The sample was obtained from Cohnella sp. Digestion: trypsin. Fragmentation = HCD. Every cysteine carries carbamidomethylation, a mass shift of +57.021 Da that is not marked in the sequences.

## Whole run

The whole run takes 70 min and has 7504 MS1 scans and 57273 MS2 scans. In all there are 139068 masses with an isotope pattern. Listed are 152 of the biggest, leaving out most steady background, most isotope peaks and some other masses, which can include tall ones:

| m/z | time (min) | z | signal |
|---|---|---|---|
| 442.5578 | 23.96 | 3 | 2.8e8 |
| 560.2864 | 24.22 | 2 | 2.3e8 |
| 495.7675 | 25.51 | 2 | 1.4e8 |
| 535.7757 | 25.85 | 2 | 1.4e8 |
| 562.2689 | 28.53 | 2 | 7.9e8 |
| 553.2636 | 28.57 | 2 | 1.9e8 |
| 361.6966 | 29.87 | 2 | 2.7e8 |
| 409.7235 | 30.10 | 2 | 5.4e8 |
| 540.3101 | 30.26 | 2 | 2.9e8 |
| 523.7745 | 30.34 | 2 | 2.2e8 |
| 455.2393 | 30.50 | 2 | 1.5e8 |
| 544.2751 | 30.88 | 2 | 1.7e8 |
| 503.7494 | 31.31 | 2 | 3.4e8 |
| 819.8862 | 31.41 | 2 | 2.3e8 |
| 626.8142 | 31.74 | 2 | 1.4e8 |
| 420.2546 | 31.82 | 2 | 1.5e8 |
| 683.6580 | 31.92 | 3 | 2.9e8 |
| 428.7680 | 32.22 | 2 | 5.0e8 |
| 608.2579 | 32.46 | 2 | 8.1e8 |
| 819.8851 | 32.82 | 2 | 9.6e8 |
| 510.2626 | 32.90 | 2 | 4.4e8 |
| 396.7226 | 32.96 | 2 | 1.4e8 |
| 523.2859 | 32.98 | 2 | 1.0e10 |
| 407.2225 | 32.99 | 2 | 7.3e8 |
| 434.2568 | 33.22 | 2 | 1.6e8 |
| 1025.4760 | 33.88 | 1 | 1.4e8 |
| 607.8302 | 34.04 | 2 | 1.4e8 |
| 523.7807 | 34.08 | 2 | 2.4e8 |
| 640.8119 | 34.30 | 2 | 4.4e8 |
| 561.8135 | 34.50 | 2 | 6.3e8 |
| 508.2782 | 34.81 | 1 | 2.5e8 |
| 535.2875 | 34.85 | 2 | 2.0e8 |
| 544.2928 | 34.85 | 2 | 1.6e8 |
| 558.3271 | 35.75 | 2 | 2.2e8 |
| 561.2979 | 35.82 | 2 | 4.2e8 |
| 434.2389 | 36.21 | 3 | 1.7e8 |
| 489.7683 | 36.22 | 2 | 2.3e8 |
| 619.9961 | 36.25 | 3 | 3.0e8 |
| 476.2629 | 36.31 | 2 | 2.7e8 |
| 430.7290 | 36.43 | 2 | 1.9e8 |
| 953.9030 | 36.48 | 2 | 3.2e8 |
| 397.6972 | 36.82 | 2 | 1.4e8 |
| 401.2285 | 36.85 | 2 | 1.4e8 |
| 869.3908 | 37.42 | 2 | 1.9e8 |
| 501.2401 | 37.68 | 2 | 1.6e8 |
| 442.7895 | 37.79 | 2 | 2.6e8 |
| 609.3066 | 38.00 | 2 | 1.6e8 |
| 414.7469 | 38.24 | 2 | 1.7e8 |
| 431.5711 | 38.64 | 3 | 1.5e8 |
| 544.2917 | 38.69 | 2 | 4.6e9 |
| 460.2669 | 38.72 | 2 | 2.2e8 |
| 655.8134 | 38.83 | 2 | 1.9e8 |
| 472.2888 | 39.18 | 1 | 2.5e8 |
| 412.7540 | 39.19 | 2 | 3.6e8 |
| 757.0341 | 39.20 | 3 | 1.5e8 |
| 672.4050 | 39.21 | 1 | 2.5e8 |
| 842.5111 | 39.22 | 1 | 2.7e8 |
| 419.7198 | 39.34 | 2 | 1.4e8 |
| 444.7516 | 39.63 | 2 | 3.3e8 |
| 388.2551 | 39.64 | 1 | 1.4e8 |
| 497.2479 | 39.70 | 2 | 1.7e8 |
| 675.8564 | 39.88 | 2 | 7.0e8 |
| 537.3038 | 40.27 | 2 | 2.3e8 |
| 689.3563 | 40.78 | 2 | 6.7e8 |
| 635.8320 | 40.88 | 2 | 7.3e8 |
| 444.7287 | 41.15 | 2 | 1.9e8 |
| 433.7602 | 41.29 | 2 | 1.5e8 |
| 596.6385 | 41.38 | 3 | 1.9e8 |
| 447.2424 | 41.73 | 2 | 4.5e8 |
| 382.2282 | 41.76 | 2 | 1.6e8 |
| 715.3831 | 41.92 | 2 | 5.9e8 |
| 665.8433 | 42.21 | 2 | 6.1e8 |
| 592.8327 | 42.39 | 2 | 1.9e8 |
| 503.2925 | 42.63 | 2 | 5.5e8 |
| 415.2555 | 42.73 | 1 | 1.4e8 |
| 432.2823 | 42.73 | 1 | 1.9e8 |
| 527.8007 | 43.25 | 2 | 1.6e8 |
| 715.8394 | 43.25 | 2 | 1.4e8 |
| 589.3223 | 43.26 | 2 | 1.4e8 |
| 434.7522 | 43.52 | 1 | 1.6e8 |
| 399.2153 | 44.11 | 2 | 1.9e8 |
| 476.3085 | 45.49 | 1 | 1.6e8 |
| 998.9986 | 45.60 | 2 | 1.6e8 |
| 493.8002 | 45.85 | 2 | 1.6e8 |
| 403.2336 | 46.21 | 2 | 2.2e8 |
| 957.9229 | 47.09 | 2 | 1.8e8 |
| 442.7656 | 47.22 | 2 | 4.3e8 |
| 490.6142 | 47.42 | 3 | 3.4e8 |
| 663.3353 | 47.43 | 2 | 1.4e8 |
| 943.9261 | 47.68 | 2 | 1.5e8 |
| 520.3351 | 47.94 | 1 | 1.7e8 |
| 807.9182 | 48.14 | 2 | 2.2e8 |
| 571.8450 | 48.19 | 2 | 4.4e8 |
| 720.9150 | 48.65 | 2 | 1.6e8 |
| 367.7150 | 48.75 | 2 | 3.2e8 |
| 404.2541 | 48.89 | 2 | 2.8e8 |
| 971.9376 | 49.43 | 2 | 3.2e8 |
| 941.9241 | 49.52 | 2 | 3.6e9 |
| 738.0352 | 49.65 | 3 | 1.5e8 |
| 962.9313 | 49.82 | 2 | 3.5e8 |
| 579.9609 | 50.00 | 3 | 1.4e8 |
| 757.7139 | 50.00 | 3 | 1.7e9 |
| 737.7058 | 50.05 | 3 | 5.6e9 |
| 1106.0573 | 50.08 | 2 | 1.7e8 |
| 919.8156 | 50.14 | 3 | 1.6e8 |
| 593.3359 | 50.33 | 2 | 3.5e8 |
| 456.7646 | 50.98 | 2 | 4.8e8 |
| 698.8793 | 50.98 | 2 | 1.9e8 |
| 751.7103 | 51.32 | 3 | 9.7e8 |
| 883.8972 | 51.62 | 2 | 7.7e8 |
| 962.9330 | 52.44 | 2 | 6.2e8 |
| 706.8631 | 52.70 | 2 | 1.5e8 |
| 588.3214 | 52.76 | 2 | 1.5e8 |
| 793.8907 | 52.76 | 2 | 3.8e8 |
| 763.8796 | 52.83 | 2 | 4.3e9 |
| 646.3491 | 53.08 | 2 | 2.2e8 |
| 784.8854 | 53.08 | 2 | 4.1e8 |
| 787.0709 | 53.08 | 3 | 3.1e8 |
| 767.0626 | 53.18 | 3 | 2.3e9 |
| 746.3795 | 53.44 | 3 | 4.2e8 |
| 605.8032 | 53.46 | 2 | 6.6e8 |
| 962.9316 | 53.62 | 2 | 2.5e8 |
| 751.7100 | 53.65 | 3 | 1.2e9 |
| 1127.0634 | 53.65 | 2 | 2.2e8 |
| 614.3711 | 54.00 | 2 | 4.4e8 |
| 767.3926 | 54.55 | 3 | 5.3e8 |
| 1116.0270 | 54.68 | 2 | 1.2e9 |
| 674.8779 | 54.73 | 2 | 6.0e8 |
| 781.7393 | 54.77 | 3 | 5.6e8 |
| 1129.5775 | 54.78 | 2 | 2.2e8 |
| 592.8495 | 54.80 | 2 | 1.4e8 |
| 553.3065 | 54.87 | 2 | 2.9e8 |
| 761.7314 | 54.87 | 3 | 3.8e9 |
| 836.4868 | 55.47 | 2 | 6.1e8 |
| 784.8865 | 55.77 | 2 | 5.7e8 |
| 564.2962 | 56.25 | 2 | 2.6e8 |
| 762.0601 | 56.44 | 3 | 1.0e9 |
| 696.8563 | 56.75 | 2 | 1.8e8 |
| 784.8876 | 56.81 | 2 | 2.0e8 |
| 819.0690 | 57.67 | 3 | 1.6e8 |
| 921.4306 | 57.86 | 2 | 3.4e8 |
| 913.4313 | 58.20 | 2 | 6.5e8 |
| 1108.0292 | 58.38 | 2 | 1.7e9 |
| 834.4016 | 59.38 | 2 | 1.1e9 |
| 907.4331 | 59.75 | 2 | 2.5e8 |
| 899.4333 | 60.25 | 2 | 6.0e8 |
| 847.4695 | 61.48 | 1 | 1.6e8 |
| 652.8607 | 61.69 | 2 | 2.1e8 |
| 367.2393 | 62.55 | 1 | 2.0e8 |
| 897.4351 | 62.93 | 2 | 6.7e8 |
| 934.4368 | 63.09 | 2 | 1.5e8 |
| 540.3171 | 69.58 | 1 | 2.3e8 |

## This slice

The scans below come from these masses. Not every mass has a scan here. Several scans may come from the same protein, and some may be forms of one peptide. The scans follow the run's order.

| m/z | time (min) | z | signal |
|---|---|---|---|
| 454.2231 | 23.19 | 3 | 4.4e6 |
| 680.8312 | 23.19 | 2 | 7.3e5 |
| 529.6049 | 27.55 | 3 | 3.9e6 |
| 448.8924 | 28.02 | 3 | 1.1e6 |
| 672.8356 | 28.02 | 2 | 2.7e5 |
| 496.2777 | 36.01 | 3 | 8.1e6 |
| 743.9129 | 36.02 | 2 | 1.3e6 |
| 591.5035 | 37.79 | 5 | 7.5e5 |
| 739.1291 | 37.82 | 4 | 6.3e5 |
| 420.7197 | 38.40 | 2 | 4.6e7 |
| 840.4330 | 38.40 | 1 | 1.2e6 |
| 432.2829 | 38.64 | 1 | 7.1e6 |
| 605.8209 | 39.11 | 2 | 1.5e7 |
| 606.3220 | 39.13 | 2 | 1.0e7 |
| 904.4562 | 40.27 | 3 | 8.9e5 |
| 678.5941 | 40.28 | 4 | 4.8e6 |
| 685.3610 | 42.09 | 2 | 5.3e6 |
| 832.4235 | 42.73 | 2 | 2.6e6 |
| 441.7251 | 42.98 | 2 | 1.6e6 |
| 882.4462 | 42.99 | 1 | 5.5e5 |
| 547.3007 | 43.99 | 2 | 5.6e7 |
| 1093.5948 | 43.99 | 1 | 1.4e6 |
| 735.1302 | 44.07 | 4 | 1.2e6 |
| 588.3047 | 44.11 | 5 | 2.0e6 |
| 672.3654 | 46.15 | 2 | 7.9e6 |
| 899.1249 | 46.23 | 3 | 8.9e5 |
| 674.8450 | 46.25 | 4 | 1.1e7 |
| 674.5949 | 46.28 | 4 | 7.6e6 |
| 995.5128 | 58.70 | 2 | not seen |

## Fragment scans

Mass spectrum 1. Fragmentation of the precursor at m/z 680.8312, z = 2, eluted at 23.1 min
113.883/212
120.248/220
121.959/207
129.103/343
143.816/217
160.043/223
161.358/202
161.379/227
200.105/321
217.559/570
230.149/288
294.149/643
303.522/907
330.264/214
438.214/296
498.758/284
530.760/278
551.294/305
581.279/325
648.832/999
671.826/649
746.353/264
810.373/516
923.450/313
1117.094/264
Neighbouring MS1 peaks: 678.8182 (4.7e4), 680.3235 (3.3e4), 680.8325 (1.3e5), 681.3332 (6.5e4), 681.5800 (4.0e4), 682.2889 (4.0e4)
Annotated peaks:
294.149 → y2 +M(+15.99)K
810.373 → y8
923.450 → y9 +L
530.760 → y10^2 +H
581.279 → y11^2 +T
200.105 → b2 +AQ
438.214 → b4 +TH
551.294 → b5 +L
129.103 → y1-18
230.149 → y2-64
498.758 → y10-64^2
648.832 → prec-64^2
671.826 → prec-18^2
Best candidate: AQTHLTSAAADM(+15.99)K
Chance of being right: 90%
From: Sugar ABC transporter substrate-binding protein (chvE, A0ABT6TLF7, Cohnella hashimotonis)

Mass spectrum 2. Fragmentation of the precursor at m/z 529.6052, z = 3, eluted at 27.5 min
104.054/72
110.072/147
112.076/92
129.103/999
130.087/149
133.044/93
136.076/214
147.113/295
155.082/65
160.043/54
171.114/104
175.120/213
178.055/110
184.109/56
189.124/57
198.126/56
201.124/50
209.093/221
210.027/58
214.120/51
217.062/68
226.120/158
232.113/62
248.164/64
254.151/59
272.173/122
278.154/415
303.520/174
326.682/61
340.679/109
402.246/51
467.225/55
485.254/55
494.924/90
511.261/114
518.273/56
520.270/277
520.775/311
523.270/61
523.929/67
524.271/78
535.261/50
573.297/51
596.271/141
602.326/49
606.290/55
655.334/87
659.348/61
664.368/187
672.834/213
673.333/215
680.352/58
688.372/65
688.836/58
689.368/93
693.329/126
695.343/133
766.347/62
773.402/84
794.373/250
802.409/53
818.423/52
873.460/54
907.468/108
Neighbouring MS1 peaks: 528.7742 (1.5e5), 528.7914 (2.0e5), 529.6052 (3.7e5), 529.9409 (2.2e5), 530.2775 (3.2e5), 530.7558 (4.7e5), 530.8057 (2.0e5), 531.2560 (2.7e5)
Annotated peaks:
147.113 → y1 +K
278.154 → y2 +M
535.261 → y5 +AAD
606.290 → y6 +A
693.329 → y7 +S
794.373 → y8 +T
907.468 → y9 +L
672.834 → y13^2
680.352 → b6
340.679 → b6^2
655.334 → b13^2
129.103 → y1-18
130.087 → y1-17
226.120 → b2-17
518.273 → b10-17^2
523.929 → prec-17^3
214.120 → AAA internal
104.054 → immonium M
110.072 → immonium H
673.333 → y13^2+i
Best candidate: NKAQTHLTSAAADMK
Chance of being right: 99%
From: Sugar ABC transporter substrate-binding protein (chvE, A0ABT6TLF7, Cohnella hashimotonis)

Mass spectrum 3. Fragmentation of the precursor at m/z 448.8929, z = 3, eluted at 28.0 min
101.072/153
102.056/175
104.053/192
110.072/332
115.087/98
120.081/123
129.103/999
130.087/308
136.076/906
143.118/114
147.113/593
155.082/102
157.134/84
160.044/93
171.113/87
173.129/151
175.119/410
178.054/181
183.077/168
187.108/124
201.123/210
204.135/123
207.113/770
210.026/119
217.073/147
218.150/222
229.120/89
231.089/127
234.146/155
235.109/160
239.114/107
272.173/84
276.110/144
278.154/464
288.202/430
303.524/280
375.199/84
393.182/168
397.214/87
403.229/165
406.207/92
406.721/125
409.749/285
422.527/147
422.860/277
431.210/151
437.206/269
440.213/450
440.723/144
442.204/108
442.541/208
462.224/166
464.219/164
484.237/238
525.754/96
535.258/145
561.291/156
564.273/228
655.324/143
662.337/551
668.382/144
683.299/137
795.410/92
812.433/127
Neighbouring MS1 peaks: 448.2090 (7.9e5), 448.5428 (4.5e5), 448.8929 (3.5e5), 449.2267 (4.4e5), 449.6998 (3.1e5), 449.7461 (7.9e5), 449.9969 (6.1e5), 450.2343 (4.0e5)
Compared with scan 2, the neutral mass is about 242.14 Da lighter. Shared peaks include scan 2's y1, y2 and y5.
Annotated peaks:
147.113 → y1 +K
278.154 → y2 +M
393.182 → y3 +D
464.219 → y4 +A
535.258 → y5 +A
129.103 → y1-18
130.087 → y1-17
183.077 → b2-17
525.754 → b11-17^2
101.072 → immonium Q
104.053 → immonium M
110.072 → immonium H
Best candidate: AQTHLTSAAADMK
Chance of being right: 90%
From: Sugar ABC transporter substrate-binding protein (chvE, A0ABT6TLF7, Cohnella hashimotonis)

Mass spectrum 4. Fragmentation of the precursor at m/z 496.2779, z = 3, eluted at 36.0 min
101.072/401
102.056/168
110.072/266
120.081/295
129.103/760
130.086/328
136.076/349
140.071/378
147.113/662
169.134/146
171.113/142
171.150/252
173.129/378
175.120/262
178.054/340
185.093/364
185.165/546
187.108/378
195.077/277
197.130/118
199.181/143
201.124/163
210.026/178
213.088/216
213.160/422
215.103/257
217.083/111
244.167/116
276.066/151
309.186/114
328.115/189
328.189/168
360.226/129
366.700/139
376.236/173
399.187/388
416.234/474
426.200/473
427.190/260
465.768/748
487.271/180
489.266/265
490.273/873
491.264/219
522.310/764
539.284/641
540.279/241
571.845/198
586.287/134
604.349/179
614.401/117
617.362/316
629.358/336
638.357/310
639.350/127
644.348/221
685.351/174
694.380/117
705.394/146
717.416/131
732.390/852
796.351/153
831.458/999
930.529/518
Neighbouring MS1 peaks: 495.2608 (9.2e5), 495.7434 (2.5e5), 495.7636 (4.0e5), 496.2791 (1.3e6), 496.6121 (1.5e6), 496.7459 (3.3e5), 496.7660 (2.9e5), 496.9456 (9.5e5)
Annotated peaks: none
Best candidate: unassigned

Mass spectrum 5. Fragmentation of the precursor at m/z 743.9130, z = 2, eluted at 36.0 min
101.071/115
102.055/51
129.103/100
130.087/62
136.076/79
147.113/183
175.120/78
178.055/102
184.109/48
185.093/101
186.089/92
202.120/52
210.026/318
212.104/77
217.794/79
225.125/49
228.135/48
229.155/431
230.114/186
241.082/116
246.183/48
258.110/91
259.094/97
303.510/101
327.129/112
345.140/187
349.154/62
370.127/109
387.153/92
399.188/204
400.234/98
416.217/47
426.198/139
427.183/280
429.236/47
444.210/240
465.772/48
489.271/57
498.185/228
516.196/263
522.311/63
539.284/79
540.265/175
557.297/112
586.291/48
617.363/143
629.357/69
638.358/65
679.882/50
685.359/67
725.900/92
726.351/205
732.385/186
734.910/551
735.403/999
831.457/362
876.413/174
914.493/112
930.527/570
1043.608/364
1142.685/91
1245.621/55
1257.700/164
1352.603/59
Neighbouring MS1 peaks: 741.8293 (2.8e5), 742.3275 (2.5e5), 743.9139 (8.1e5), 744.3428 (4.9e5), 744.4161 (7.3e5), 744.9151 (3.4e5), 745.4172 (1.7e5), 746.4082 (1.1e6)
Annotated peaks: none
Best candidate: no reliable match

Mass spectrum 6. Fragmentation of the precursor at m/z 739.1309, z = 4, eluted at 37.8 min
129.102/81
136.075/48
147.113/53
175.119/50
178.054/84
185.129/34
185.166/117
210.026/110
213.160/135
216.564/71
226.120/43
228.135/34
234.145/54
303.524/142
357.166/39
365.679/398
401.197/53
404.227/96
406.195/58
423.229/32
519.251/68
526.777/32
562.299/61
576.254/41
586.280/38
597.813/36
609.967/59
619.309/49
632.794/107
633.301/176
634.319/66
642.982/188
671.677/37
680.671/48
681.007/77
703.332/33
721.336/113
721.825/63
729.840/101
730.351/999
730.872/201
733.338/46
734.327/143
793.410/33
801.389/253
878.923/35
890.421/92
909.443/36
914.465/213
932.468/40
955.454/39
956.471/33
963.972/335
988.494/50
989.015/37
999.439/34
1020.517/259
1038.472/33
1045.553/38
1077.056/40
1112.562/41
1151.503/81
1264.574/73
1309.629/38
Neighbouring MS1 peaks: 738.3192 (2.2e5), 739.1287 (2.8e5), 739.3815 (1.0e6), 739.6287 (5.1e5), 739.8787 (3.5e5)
Annotated peaks:
175.119 → y1 +R
404.227 → y4 +GTA
519.251 → y5 +D
633.301 → y6 +N
730.351 → y7 +P
365.679 → y7^2
801.389 → y8 +A
401.197 → y8^2
914.465 → y9 +L
526.777 → b10^2
562.299 → b11^2 +A
597.813 → b12^2 +A
1309.629 → b13 +D
878.923 → b17^2
586.280 → b17^3
619.309 → b18^3 +V
963.972 → b19^2 +A
642.982 → b19^3
1020.517 → b20^2 +I
680.671 → b20^3
1077.056 → b21^2 +L
1112.562 → b22^2 +A
357.166 → y7-17^2
226.120 → b2-17
955.454 → b19-17^2
185.129 → AI internal
681.007 → b20^3+i
Best candidate: NKAQTHLTSAAADM(+15.99)KGDVAILAPNDGTAR
Chance of being right: 99%
From: Sugar ABC transporter substrate-binding protein (chvE, A0ABT6TLF7, Cohnella hashimotonis)

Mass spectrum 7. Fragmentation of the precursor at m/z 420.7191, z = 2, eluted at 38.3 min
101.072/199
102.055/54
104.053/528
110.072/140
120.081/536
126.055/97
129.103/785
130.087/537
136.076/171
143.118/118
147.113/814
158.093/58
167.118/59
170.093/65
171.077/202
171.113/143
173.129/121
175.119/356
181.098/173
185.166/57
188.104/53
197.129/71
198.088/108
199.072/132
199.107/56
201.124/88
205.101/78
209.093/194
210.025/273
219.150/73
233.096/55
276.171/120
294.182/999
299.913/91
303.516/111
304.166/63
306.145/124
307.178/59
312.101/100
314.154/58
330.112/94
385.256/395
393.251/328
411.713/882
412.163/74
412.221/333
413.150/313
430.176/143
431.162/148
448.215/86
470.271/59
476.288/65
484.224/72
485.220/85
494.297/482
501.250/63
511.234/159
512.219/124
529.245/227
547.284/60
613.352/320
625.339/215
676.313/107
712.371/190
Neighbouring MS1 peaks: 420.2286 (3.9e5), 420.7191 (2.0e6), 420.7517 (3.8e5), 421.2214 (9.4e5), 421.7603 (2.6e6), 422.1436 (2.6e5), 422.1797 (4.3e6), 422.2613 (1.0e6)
Annotated peaks:
147.113 → y1 +K
294.182 → y2 +F
393.251 → y3 +V
494.297 → y4 +T
625.339 → y5 +M
712.371 → y6 +S
129.103 → y1-18
130.087 → y1-17
276.171 → y2-18
476.288 → y4-18
304.166 → y5-18^2
198.088 → b2-18
199.072 → b2-17
330.112 → b3-17
430.176 → b4-18
431.162 → b4-17
529.245 → b5-18
676.313 → b6-18
101.072 → a1
188.104 → a2
411.713 → prec-18^2
173.129 → TV-28 internal
201.124 → TV internal
205.101 → MT-28 internal
233.096 → MT internal
104.053 → immonium M
120.081 → immonium F
Best candidate: QSMTVFK
Chance of being right: 99%
From: Sugar ABC transporter substrate-binding protein (chvE, A0ABT6TLF7, Cohnella hashimotonis)

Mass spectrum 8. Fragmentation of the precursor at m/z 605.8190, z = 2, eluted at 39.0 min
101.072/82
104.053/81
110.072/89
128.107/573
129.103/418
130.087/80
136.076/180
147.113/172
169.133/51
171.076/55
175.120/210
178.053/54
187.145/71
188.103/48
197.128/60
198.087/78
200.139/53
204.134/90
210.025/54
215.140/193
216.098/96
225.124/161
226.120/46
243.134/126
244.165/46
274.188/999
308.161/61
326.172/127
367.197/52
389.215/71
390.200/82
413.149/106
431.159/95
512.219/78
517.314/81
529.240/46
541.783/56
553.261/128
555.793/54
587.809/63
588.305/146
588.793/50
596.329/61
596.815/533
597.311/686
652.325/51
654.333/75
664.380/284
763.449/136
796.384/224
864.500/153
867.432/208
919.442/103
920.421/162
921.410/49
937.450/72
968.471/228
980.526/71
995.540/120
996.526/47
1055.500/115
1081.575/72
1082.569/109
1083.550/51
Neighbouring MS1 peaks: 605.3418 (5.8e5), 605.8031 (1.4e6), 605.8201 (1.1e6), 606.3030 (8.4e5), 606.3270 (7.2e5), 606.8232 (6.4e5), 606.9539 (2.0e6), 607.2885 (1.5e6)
Compared with scan 7, this peptide measures about 370.20 Da heavier. Shifted by that mass: that scan's y1 to 517.314 (y4 here), y2 to 664.380 (y5 here), y3 to 763.449 (y6 here), y4 to 864.500 (y7 here), y5 to 995.540 (y8 here).
Annotated peaks:
175.120 → y1 +R
274.188 → y2 +V
389.215 → y3 +D
517.314 → y4 +K
664.380 → y5 +F
763.449 → y6 +V
864.500 → y7 +T
995.540 → y8 +M
1082.569 → y9 +S
541.783 → y9^2
216.098 → b2 +QS
937.450 → b8
198.087 → b2-18
431.159 → b4-17
529.240 → b5-18
919.442 → b8-18
920.421 → b8-17
101.072 → a1
188.103 → a2
596.815 → prec-18^2
597.311 → prec-17^2
104.053 → immonium M
Best candidate: QSMTVFKDVR
Chance of being right: 99%
From: Sugar ABC transporter substrate-binding protein (chvE, A0ABT6TLF7, Cohnella hashimotonis)

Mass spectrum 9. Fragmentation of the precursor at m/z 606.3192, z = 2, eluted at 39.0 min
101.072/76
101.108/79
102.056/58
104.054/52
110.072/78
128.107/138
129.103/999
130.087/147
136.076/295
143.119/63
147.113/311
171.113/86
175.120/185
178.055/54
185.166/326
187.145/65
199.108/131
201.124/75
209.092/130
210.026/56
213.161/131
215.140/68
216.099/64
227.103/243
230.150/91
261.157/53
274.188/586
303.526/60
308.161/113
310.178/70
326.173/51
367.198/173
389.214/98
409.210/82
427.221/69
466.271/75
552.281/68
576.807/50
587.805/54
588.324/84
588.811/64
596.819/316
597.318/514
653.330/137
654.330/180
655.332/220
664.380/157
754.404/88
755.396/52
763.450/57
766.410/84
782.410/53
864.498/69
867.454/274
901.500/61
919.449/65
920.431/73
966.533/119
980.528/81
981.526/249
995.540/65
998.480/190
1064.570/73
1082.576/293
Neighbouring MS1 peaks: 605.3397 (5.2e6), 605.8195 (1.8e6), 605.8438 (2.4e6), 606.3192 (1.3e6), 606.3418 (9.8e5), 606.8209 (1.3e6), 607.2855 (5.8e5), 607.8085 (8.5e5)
Annotated peaks:
175.120 → y1 +R
274.188 → y2 +V
389.214 → y3 +D
664.380 → y5 +FK
763.450 → y6 +V
864.498 → y7 +T
995.540 → y8 +M
1082.576 → y9 +S
216.099 → b2 +QS
1064.570 → y9-18
920.431 → b8-17
101.072 → a1
596.819 → prec-18^2
101.108 → immonium K
104.054 → immonium M
597.318 → prec-18^2+i
Best candidate: QSMTVFKDVR via the M+1 peak
Chance of being right: 99%
From: Sugar ABC transporter substrate-binding protein (chvE, A0ABT6TLF7, Cohnella hashimotonis)

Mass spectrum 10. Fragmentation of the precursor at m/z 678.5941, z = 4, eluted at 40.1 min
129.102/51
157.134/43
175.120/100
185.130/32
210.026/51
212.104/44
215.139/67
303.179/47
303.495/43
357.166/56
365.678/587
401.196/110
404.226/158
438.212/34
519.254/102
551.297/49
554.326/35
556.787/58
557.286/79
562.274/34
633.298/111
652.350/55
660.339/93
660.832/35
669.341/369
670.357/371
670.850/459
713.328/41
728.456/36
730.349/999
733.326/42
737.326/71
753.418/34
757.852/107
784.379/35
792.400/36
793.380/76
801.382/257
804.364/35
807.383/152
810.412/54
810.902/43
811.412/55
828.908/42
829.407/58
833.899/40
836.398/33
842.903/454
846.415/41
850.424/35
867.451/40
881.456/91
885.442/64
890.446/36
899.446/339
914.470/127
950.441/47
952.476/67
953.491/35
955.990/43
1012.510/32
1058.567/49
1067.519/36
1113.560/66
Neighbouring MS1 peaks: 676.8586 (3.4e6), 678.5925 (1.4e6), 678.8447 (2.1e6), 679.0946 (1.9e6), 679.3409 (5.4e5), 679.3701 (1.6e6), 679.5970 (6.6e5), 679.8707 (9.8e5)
Relative to scan 6, this peptide measures about 242.15 Da lighter. Shared peaks include scan 6's y4, y5, y6, y7, y7^2, y8, y8^2 and y9. Moved by the same mass, divided by the ion's charge: scan 6's b17^2 to 757.852 (b15^2 here), b19^2 to 842.903 (b17^2 here), b19^3 to 562.274 (b17^3 here), b20^2 to 899.446 (b18^2 here), b21^2 to 955.990 (b19^2 here).
Annotated peaks:
175.120 → y1 +R
404.226 → y4 +GTA
519.254 → y5 +D
633.298 → y6 +N
730.349 → y7 +P
365.678 → y7^2
801.382 → y8 +A
401.196 → y8^2
914.470 → y9 +L
660.832 → y26^4
438.212 → b4
551.297 → b5 +L
652.350 → b6 +T
810.412 → b8 +SA
881.456 → b9 +A
952.476 → b10 +A
1067.519 → b11 +D
757.852 → b15^2
807.383 → b16^2 +V
842.903 → b17^2 +A
562.274 → b17^3
899.446 → b18^2 +I
955.990 → b19^2 +L
846.415 → b26^3
713.328 → y7-17
357.166 → y7-17^2
792.400 → b8-18
793.380 → b8-17
833.899 → b17-18^2
890.446 → b18-18^2
157.134 → AI-28 internal
185.130 → AI internal
212.104 → PN internal
215.139 → LT internal
811.412 → b8+i
Best candidate: AQTHLTSAAADM(+15.99)KGDVAILAPNDGTAR
Chance of being right: 99%
From: Sugar ABC transporter substrate-binding protein (chvE, A0ABT6TLF7, Cohnella hashimotonis)

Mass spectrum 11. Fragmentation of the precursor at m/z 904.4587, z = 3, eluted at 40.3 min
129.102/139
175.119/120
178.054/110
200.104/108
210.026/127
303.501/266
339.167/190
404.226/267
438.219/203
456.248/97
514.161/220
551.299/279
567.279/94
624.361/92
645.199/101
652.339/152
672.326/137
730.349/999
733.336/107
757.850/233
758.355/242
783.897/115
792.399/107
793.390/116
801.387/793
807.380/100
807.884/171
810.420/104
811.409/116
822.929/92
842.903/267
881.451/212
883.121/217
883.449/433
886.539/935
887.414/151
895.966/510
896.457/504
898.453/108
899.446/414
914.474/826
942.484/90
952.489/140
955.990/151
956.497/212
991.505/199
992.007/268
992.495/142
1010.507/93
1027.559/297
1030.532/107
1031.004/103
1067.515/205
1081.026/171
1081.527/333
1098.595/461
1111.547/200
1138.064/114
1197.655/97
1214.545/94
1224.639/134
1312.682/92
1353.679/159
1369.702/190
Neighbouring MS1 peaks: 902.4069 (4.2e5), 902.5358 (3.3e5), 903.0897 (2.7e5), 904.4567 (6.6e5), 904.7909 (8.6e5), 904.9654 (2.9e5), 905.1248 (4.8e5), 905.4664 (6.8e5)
Same neutral mass as scan 10, at another charge and at about the same time. Shared peaks include that scan's b17^2, b18^2, b19^2, y1, y4, y7, y8 and y9.
Annotated peaks:
175.119 → y1 +R
404.226 → y4 +GTA
730.349 → y7 +PND
801.387 → y8 +A
914.474 → y9 +L
1027.559 → y10 +I
1098.595 → y11 +A
1197.655 → y12 +V
1312.682 → y13 +D
1369.702 → y14 +G
822.929 → y16^2 +M(+15.99)K
1081.026 → y22^2
200.104 → b2 +AQ
551.299 → b5 +THL
652.339 → b6 +T
810.420 → b8 +SA
881.451 → b9 +A
952.489 → b10 +A
1067.515 → b11 +D
1214.545 → b12 +M(+15.99)
757.850 → b15^2 +KGD
807.380 → b16^2 +V
842.903 → b17^2 +A
899.446 → b18^2 +I
955.990 → b19^2 +L
991.505 → b20^2 +A
896.457 → y9-18
942.484 → y19-18^2
792.399 → b8-18
793.390 → b8-17
883.121 → prec-64^3
898.453 → prec-18^3
758.355 → b15^2+i
807.884 → b16^2+i
883.449 → prec-64^3+i
956.497 → b19^2+i
992.007 → b20^2+i
1081.527 → y22^2+i
Best candidate: AQTHLTSAAADM(+15.99)KGDVAILAPNDGTAR
Chance of being right: 99%
From: Sugar ABC transporter substrate-binding protein (chvE, A0ABT6TLF7, Cohnella hashimotonis)

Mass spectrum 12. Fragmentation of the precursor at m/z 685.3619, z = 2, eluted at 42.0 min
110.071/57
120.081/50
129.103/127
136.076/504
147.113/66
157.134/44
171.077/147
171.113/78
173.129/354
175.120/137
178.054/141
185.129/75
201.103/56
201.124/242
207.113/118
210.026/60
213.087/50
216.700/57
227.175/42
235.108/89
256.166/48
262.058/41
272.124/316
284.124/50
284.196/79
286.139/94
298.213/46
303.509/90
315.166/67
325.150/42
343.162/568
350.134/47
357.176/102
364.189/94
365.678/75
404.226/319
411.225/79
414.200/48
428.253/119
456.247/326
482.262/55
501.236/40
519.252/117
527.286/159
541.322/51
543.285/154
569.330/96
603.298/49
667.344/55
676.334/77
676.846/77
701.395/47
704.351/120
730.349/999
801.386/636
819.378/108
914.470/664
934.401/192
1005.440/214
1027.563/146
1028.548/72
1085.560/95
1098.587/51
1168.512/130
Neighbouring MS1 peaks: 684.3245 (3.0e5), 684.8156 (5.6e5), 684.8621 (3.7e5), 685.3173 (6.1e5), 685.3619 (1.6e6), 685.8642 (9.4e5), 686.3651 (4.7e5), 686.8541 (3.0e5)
Against scan 10, this peptide measures about 1341.64 Da lighter. The peaks in common include scan 10's y1, y4, y5, y7, y7^2, y8 and y9.
Annotated peaks:
175.120 → y1 +R
404.226 → y4 +GTA
519.252 → y5 +D
730.349 → y7 +PN
365.678 → y7^2
801.386 → y8 +A
914.470 → y9 +L
1027.563 → y10 +I
1098.587 → y11 +A
272.124 → b3 +GDV
343.162 → b4 +A
456.247 → b5 +I
569.330 → b6 +L
325.150 → b4-18
315.166 → a4
428.253 → a5
676.846 → prec-17^2
157.134 → AI-28 internal
171.113 → VA internal
185.129 → AI internal
227.175 → IL internal
284.196 → VAI internal
286.139 → DVA internal
298.213 → AIL internal
Best candidate: GDVAILAPNDGTAR
Chance of being right: 99%
From: Sugar ABC transporter substrate-binding protein (chvE, A0ABT6TLF7, Cohnella hashimotonis)
Probable second peptide in the scan: SLYADDTNQWR, charge 2, m/z 684.82; its peaks: b2 201.124, b3 364.189, y4 603.298, y5 704.351, y6 819.378, y7 934.401, y8 1005.440

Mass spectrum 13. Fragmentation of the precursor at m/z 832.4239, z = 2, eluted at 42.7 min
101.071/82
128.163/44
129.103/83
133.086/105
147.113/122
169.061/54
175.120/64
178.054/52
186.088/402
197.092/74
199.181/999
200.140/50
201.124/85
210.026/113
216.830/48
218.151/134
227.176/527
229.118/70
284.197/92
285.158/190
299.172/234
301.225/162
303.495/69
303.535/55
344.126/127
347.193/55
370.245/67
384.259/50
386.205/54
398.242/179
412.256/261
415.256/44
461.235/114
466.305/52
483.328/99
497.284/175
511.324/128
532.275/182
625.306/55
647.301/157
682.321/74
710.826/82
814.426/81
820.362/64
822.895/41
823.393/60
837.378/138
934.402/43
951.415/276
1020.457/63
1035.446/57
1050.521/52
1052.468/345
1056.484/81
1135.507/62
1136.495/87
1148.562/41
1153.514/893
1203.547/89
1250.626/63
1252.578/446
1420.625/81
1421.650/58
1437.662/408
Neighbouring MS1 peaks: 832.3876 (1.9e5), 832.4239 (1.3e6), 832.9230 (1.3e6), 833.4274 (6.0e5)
Annotated peaks:
147.113 → y1 +K
218.151 → y2 +A
347.193 → y3 +E
461.235 → y4 +N
532.275 → y5 +A
647.301 → y6 +D
837.378 → y7 +W(+3.99)
951.415 → y8 +N
1052.468 → y9 +T
1153.514 → y10 +T
1252.578 → y11 +V
1437.662 → y13 +GQ
227.176 → b2 +II
284.197 → b3 +G
412.256 → b4 +Q
511.324 → b5 +V
129.103 → y1-18
200.140 → y2-18
201.124 → y2-17
934.402 → y8-17
1035.446 → y9-17
1135.507 → y10-18
1136.495 → y10-17
1420.625 → y13-17
710.826 → y13-17^2
199.181 → a2
384.259 → a4
483.328 → a5
186.088 → GQ internal
285.158 → GQV internal
299.172 → IGQ internal
386.205 → GQVT internal
398.242 → IGQV internal
101.071 → immonium Q
Best candidate: IIGQVTTNW(+3.99)DANEAK
Chance of being right: 90%
From: Sugar ABC transporter substrate-binding protein (chvE, A0ABT6TLF7, Cohnella hashimotonis)

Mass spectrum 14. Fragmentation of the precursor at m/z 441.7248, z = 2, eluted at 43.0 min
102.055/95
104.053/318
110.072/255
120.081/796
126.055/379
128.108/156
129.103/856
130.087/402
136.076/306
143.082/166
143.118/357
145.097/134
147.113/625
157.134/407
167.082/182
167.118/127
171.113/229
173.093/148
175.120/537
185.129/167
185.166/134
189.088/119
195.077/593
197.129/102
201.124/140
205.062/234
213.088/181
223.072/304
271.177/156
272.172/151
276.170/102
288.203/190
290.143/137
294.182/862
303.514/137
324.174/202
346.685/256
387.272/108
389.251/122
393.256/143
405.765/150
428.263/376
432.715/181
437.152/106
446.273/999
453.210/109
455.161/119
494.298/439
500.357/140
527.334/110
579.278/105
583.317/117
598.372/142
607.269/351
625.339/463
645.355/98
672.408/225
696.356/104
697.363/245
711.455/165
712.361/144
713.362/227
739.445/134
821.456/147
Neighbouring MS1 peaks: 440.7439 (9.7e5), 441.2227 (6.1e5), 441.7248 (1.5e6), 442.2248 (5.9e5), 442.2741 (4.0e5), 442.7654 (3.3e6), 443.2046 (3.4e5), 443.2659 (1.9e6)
Against scan 7, the neutral mass is about 42.01 Da heavier. Recurring here: that scan's y1, y2, y4 and y5.
Annotated peaks:
147.113 → y1 +K
294.182 → y2 +F
494.298 → y4 +TV
625.339 → y5 +M
129.103 → y1-18
130.087 → y1-17
276.170 → y2-18
143.082 → a1
432.715 → prec-18^2
104.053 → immonium M
120.081 → immonium F
Best candidate: (+42.01)-QSMTVFK
Chance of being right: 85%
From: Sugar ABC transporter substrate-binding protein (chvE, A0ABT6TLF7, Cohnella hashimotonis)

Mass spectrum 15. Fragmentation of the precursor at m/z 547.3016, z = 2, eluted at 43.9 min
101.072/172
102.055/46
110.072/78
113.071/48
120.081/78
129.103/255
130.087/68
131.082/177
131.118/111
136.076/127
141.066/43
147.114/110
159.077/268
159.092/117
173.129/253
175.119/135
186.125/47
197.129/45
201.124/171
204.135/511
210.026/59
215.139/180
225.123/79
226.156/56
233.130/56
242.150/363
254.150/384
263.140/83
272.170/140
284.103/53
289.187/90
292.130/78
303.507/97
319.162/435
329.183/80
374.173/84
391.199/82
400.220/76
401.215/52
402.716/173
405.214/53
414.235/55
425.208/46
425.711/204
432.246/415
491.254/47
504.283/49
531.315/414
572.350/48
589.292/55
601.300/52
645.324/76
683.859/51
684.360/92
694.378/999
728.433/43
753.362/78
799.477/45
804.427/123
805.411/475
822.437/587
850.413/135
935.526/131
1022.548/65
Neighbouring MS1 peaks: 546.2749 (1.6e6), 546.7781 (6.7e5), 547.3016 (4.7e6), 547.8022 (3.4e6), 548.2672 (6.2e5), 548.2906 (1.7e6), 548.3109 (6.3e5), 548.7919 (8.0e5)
Annotated peaks:
147.114 → y1 +K
204.135 → y2 +G
319.162 → y3 +D
432.246 → y4 +I
531.315 → y5 +V
694.378 → y6 +Y
822.437 → y7 +Q
935.526 → y8 +I
1022.548 → y9 +S
159.077 → b2 +AS
400.220 → b4 +IQ
129.103 → y1-18
130.087 → y1-17
186.125 → y2-18
414.235 → y4-18
804.427 → y7-18
805.411 → y7-17
402.716 → y7-18^2
141.066 → b2-18
254.150 → b3-18
645.324 → b6-17
131.082 → a2
173.129 → SI-28 internal
201.124 → SI internal
242.150 → IQ internal
263.140 → YV internal
292.130 → QY internal
329.183 → SIQ internal
391.199 → QYV internal
405.214 → IQY internal
491.254 → YVID internal
504.283 → IQYV internal
101.072 → immonium Q
136.076 → immonium Y
Best candidate: ASIQYVIDGK
Chance of being right: 99%
From: Sugar ABC transporter substrate-binding protein (chvE, A0ABT6TLF7, Cohnella hashimotonis)

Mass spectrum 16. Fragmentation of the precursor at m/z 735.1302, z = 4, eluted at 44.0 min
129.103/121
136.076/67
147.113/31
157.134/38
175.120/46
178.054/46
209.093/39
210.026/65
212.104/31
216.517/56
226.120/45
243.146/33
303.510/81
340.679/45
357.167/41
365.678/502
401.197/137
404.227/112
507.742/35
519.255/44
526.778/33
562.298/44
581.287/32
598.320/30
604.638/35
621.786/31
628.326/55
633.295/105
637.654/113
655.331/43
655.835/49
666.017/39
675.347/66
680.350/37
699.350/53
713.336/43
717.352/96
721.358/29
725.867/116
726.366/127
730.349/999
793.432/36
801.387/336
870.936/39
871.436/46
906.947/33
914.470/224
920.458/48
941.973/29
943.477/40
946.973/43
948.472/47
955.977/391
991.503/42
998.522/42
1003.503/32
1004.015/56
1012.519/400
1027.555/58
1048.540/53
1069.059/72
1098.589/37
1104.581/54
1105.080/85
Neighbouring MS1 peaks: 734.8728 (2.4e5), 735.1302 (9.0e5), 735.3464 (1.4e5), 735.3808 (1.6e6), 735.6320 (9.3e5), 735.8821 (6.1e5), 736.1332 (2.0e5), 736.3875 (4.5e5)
Compared with scan 6, this peptide measures about 16.00 Da lighter. Shared peaks include scan 6's y4, y5, y6, y7, y7^2, y8, y8^2 and y9. Moved by the same mass, divided by the ion's charge: that scan's b19^2 to 955.977, b19^3 to 637.654, b20^2 to 1012.519, b20^3 to 675.347, b21^2 to 1069.059.
Annotated peaks:
175.120 → y1 +R
404.227 → y4 +GTA
519.255 → y5 +D
633.295 → y6 +N
730.349 → y7 +P
365.678 → y7^2
801.387 → y8 +A
401.197 → y8^2
914.470 → y9 +L
1027.555 → y10 +I
1098.589 → y11 +A
943.477 → y19^2
243.146 → b2 +NK
680.350 → b6
340.679 → b6^2
793.432 → b7 +L
526.778 → b10^2 +TSA
562.298 → b11^2 +A
655.331 → b13^2 +AD
920.458 → b18^2
955.977 → b19^2 +A
637.654 → b19^3
1012.519 → b20^2 +I
675.347 → b20^3
1069.059 → b21^2 +L
1104.581 → b22^2 +A
357.167 → y7-17^2
226.120 → b2-17
946.973 → b19-18^2
212.104 → PN internal
655.835 → b13^2+i
1105.080 → b22^2+i
Best candidate: NKAQTHLTSAAADMKGDVAILAPNDGTAR
Chance of being right: 99%
From: Sugar ABC transporter substrate-binding protein (chvE, A0ABT6TLF7, Cohnella hashimotonis)

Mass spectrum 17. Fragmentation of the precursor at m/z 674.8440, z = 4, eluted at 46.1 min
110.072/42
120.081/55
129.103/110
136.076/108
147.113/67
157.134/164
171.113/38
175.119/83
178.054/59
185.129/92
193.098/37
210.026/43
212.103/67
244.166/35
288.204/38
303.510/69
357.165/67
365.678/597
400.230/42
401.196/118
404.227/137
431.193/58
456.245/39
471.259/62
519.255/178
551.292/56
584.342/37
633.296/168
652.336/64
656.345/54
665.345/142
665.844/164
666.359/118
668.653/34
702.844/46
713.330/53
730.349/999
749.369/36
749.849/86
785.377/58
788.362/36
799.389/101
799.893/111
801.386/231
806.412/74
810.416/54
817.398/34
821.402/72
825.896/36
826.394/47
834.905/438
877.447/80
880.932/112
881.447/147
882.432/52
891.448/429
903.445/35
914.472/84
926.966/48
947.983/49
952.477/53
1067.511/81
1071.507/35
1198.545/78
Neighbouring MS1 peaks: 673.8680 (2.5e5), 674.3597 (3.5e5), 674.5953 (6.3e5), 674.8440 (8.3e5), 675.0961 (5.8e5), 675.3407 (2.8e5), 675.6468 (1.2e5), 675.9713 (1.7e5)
Annotated peaks:
175.119 → y1 +R
404.227 → y4 +GTA
519.255 → y5 +D
633.296 → y6 +N
730.349 → y7 +P
365.678 → y7^2
801.386 → y8 +A
401.196 → y8^2
914.472 → y9 +L
551.292 → b5
652.336 → b6 +T
810.416 → b8 +SA
881.447 → b9 +A
952.477 → b10 +A
1067.511 → b11 +D
1198.545 → b12 +M
749.849 → b15^2 +KGD
799.389 → b16^2 +V
834.905 → b17^2 +A
891.448 → b18^2 +I
947.983 → b19^2 +L
817.398 → b25^3
713.330 → y7-17
357.165 → y7-17^2
806.412 → y16-17^2
825.896 → b17-18^2
826.394 → b17-17^2
882.432 → b18-18^2
157.134 → AI-28 internal
171.113 → VA internal
185.129 → AI internal
212.103 → PN internal
110.072 → immonium H
799.893 → b16^2+i
Best candidate: AQTHLTSAAADMKGDVAILAPNDGTAR via the M+1 peak
Chance of being right: 99%
From: Sugar ABC transporter substrate-binding protein (chvE, A0ABT6TLF7, Cohnella hashimotonis)

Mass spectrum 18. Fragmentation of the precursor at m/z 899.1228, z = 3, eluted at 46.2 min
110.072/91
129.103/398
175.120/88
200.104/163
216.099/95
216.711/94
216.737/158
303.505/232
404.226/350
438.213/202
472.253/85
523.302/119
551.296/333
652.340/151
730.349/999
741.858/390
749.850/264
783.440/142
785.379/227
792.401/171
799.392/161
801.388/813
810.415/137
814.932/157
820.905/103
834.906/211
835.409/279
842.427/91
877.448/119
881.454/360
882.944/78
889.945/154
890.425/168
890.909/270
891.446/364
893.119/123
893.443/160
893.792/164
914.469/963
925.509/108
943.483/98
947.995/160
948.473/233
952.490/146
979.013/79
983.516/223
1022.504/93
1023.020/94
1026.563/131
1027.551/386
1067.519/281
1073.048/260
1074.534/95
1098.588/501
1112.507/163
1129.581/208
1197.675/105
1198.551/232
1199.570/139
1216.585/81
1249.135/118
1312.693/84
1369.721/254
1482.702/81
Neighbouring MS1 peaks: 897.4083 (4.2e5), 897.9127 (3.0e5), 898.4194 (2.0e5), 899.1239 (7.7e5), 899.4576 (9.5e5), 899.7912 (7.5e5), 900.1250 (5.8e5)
Compared with scan 10, the neutral mass is about 16.00 Da lighter. The peaks in common include scan 10's b9, b10, b11, y1, y4, y7, y8 and y9. Moved by the same mass, divided by the ion's charge: scan 10's b15^2 to 749.850, b16^2 to 799.392, b17^2 to 834.906, b18^2 to 891.446, b19^2 to 947.995.
Annotated peaks:
175.120 → y1 +R
404.226 → y4 +GTA
730.349 → y7 +PND
801.388 → y8 +A
914.469 → y9 +L
1027.551 → y10 +I
1098.588 → y11 +A
1197.675 → y12 +V
1312.693 → y13 +D
1369.721 → y14 +G
814.932 → y16^2 +MK
943.483 → y19^2 +AAD
979.013 → y20^2 +A
1022.504 → y21^2 +S
1073.048 → y22^2 +T
1129.581 → y23^2 +L
200.104 → b2 +AQ
438.213 → b4 +TH
551.296 → b5 +L
652.340 → b6 +T
810.415 → b8 +SA
881.454 → b9 +A
952.490 → b10 +A
1067.519 → b11 +D
1198.551 → b12 +M
749.850 → b15^2 +KGD
799.392 → b16^2 +V
834.906 → b17^2 +A
891.446 → b18^2 +I
947.995 → b19^2 +L
983.516 → b20^2 +A
792.401 → b8-18
882.944 → b18-17^2
1023.020 → b21-18^2
1216.585 → b25-18^2
523.302 → a5
893.119 → prec-18^3
893.443 → prec-17^3
110.072 → immonium H
835.409 → b17^2+i
Best candidate: AQTHLTSAAADMKGDVAILAPNDGTAR
Chance of being right: 99%
From: Sugar ABC transporter substrate-binding protein (chvE, A0ABT6TLF7, Cohnella hashimotonis)

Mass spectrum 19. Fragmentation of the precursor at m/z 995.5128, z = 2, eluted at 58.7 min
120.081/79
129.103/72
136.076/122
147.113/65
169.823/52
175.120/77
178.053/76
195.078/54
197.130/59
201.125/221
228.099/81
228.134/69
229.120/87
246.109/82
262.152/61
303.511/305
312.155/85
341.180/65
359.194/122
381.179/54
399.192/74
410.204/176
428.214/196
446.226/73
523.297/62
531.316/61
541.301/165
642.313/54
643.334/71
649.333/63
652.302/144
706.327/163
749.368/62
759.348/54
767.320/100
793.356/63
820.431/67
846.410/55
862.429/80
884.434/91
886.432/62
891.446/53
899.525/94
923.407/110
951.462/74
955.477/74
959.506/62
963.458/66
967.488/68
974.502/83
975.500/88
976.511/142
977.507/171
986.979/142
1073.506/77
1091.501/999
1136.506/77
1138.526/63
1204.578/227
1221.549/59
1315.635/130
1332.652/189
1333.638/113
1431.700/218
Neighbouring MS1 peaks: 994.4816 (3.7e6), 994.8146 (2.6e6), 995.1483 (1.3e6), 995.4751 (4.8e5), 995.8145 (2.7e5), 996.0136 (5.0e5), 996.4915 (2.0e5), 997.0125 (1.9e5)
Annotated peaks:
147.113 → y1 +K
652.302 → y6
767.320 → y7 +D
923.407 → y9 +GV
1091.501 → y11 +PA
1204.578 → y12 +L
1332.652 → y13 +Q
1431.700 → y14 +V
246.109 → b3 +STG
359.194 → b4 +L
446.226 → b5 +S
899.525 → b9
129.103 → y1-18
1073.506 → y11-18
1315.635 → y13-17
228.099 → b3-18
341.180 → b4-18
428.214 → b5-18
541.301 → b6-18
986.979 → prec-17^2
201.125 → LS internal
228.134 → VQ internal
120.081 → immonium F
Best candidate: STGLSIVQLPAGVDFGDGEK
Chance of being right: 99%
From: Mannitol-specific phosphotransferase enzyme IIA component (KB449_28425, A0ABT6TPX8, Cohnella hashimotonis)

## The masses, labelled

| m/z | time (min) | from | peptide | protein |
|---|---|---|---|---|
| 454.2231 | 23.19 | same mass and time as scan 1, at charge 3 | AQTHLTSAAADM(+15.99)K | chvE |
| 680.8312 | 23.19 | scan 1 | AQTHLTSAAADM(+15.99)K | chvE |
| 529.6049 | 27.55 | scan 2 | NKAQTHLTSAAADMK | chvE |
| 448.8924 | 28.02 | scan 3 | AQTHLTSAAADMK | chvE |
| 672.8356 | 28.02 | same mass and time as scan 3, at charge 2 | AQTHLTSAAADMK | chvE |
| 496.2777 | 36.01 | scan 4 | unassigned | - |
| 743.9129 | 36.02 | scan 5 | unassigned | - |
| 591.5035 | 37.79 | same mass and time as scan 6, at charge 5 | NKAQTHLTSAAADM(+15.99)KGDVAILAPNDGTAR | chvE |
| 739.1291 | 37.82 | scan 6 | NKAQTHLTSAAADM(+15.99)KGDVAILAPNDGTAR | chvE |
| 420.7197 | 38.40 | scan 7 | QSMTVFK | chvE |
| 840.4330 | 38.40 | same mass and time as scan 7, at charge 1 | QSMTVFK | chvE |
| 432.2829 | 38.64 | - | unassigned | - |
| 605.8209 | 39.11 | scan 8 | QSMTVFKDVR | chvE |
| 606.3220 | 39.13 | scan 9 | QSMTVFKDVR via the M+1 peak | chvE |
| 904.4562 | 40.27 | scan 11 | AQTHLTSAAADM(+15.99)KGDVAILAPNDGTAR | chvE |
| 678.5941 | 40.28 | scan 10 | AQTHLTSAAADM(+15.99)KGDVAILAPNDGTAR | chvE |
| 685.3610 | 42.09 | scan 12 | GDVAILAPNDGTAR | chvE |
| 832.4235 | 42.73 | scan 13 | IIGQVTTNW(+3.99)DANEAK | chvE |
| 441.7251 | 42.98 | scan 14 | (+42.01)-QSMTVFK | chvE |
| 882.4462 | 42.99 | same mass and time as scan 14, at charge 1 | (+42.01)-QSMTVFK | chvE |
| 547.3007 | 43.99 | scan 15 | ASIQYVIDGK | chvE |
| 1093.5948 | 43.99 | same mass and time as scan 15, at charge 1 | ASIQYVIDGK | chvE |
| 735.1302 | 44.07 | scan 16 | NKAQTHLTSAAADMKGDVAILAPNDGTAR | chvE |
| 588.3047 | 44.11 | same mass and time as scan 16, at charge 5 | NKAQTHLTSAAADMKGDVAILAPNDGTAR | chvE |
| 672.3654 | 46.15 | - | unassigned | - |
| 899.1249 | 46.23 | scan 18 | AQTHLTSAAADMKGDVAILAPNDGTAR | chvE |
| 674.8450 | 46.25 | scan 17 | AQTHLTSAAADMKGDVAILAPNDGTAR via the M+1 peak | chvE |
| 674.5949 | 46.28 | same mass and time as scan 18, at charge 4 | AQTHLTSAAADMKGDVAILAPNDGTAR | chvE |
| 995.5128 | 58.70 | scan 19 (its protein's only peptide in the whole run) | STGLSIVQLPAGVDFGDGEK | Mannitol-specific phosphotransferase enzyme IIA component (A0ABT6TPX8) (rests on one peptide) |

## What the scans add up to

- Scans 1, 2, 3, 6, 7, 8, 9, 10, 11, 12, 13, 14, 15, 16, 17 and 18: 9 peptides of Sugar ABC transporter substrate-binding protein (chvE, A0ABT6TLF7, Cohnella hashimotonis). These scans cover residues 216-259 and 284-303 of its 368 residues.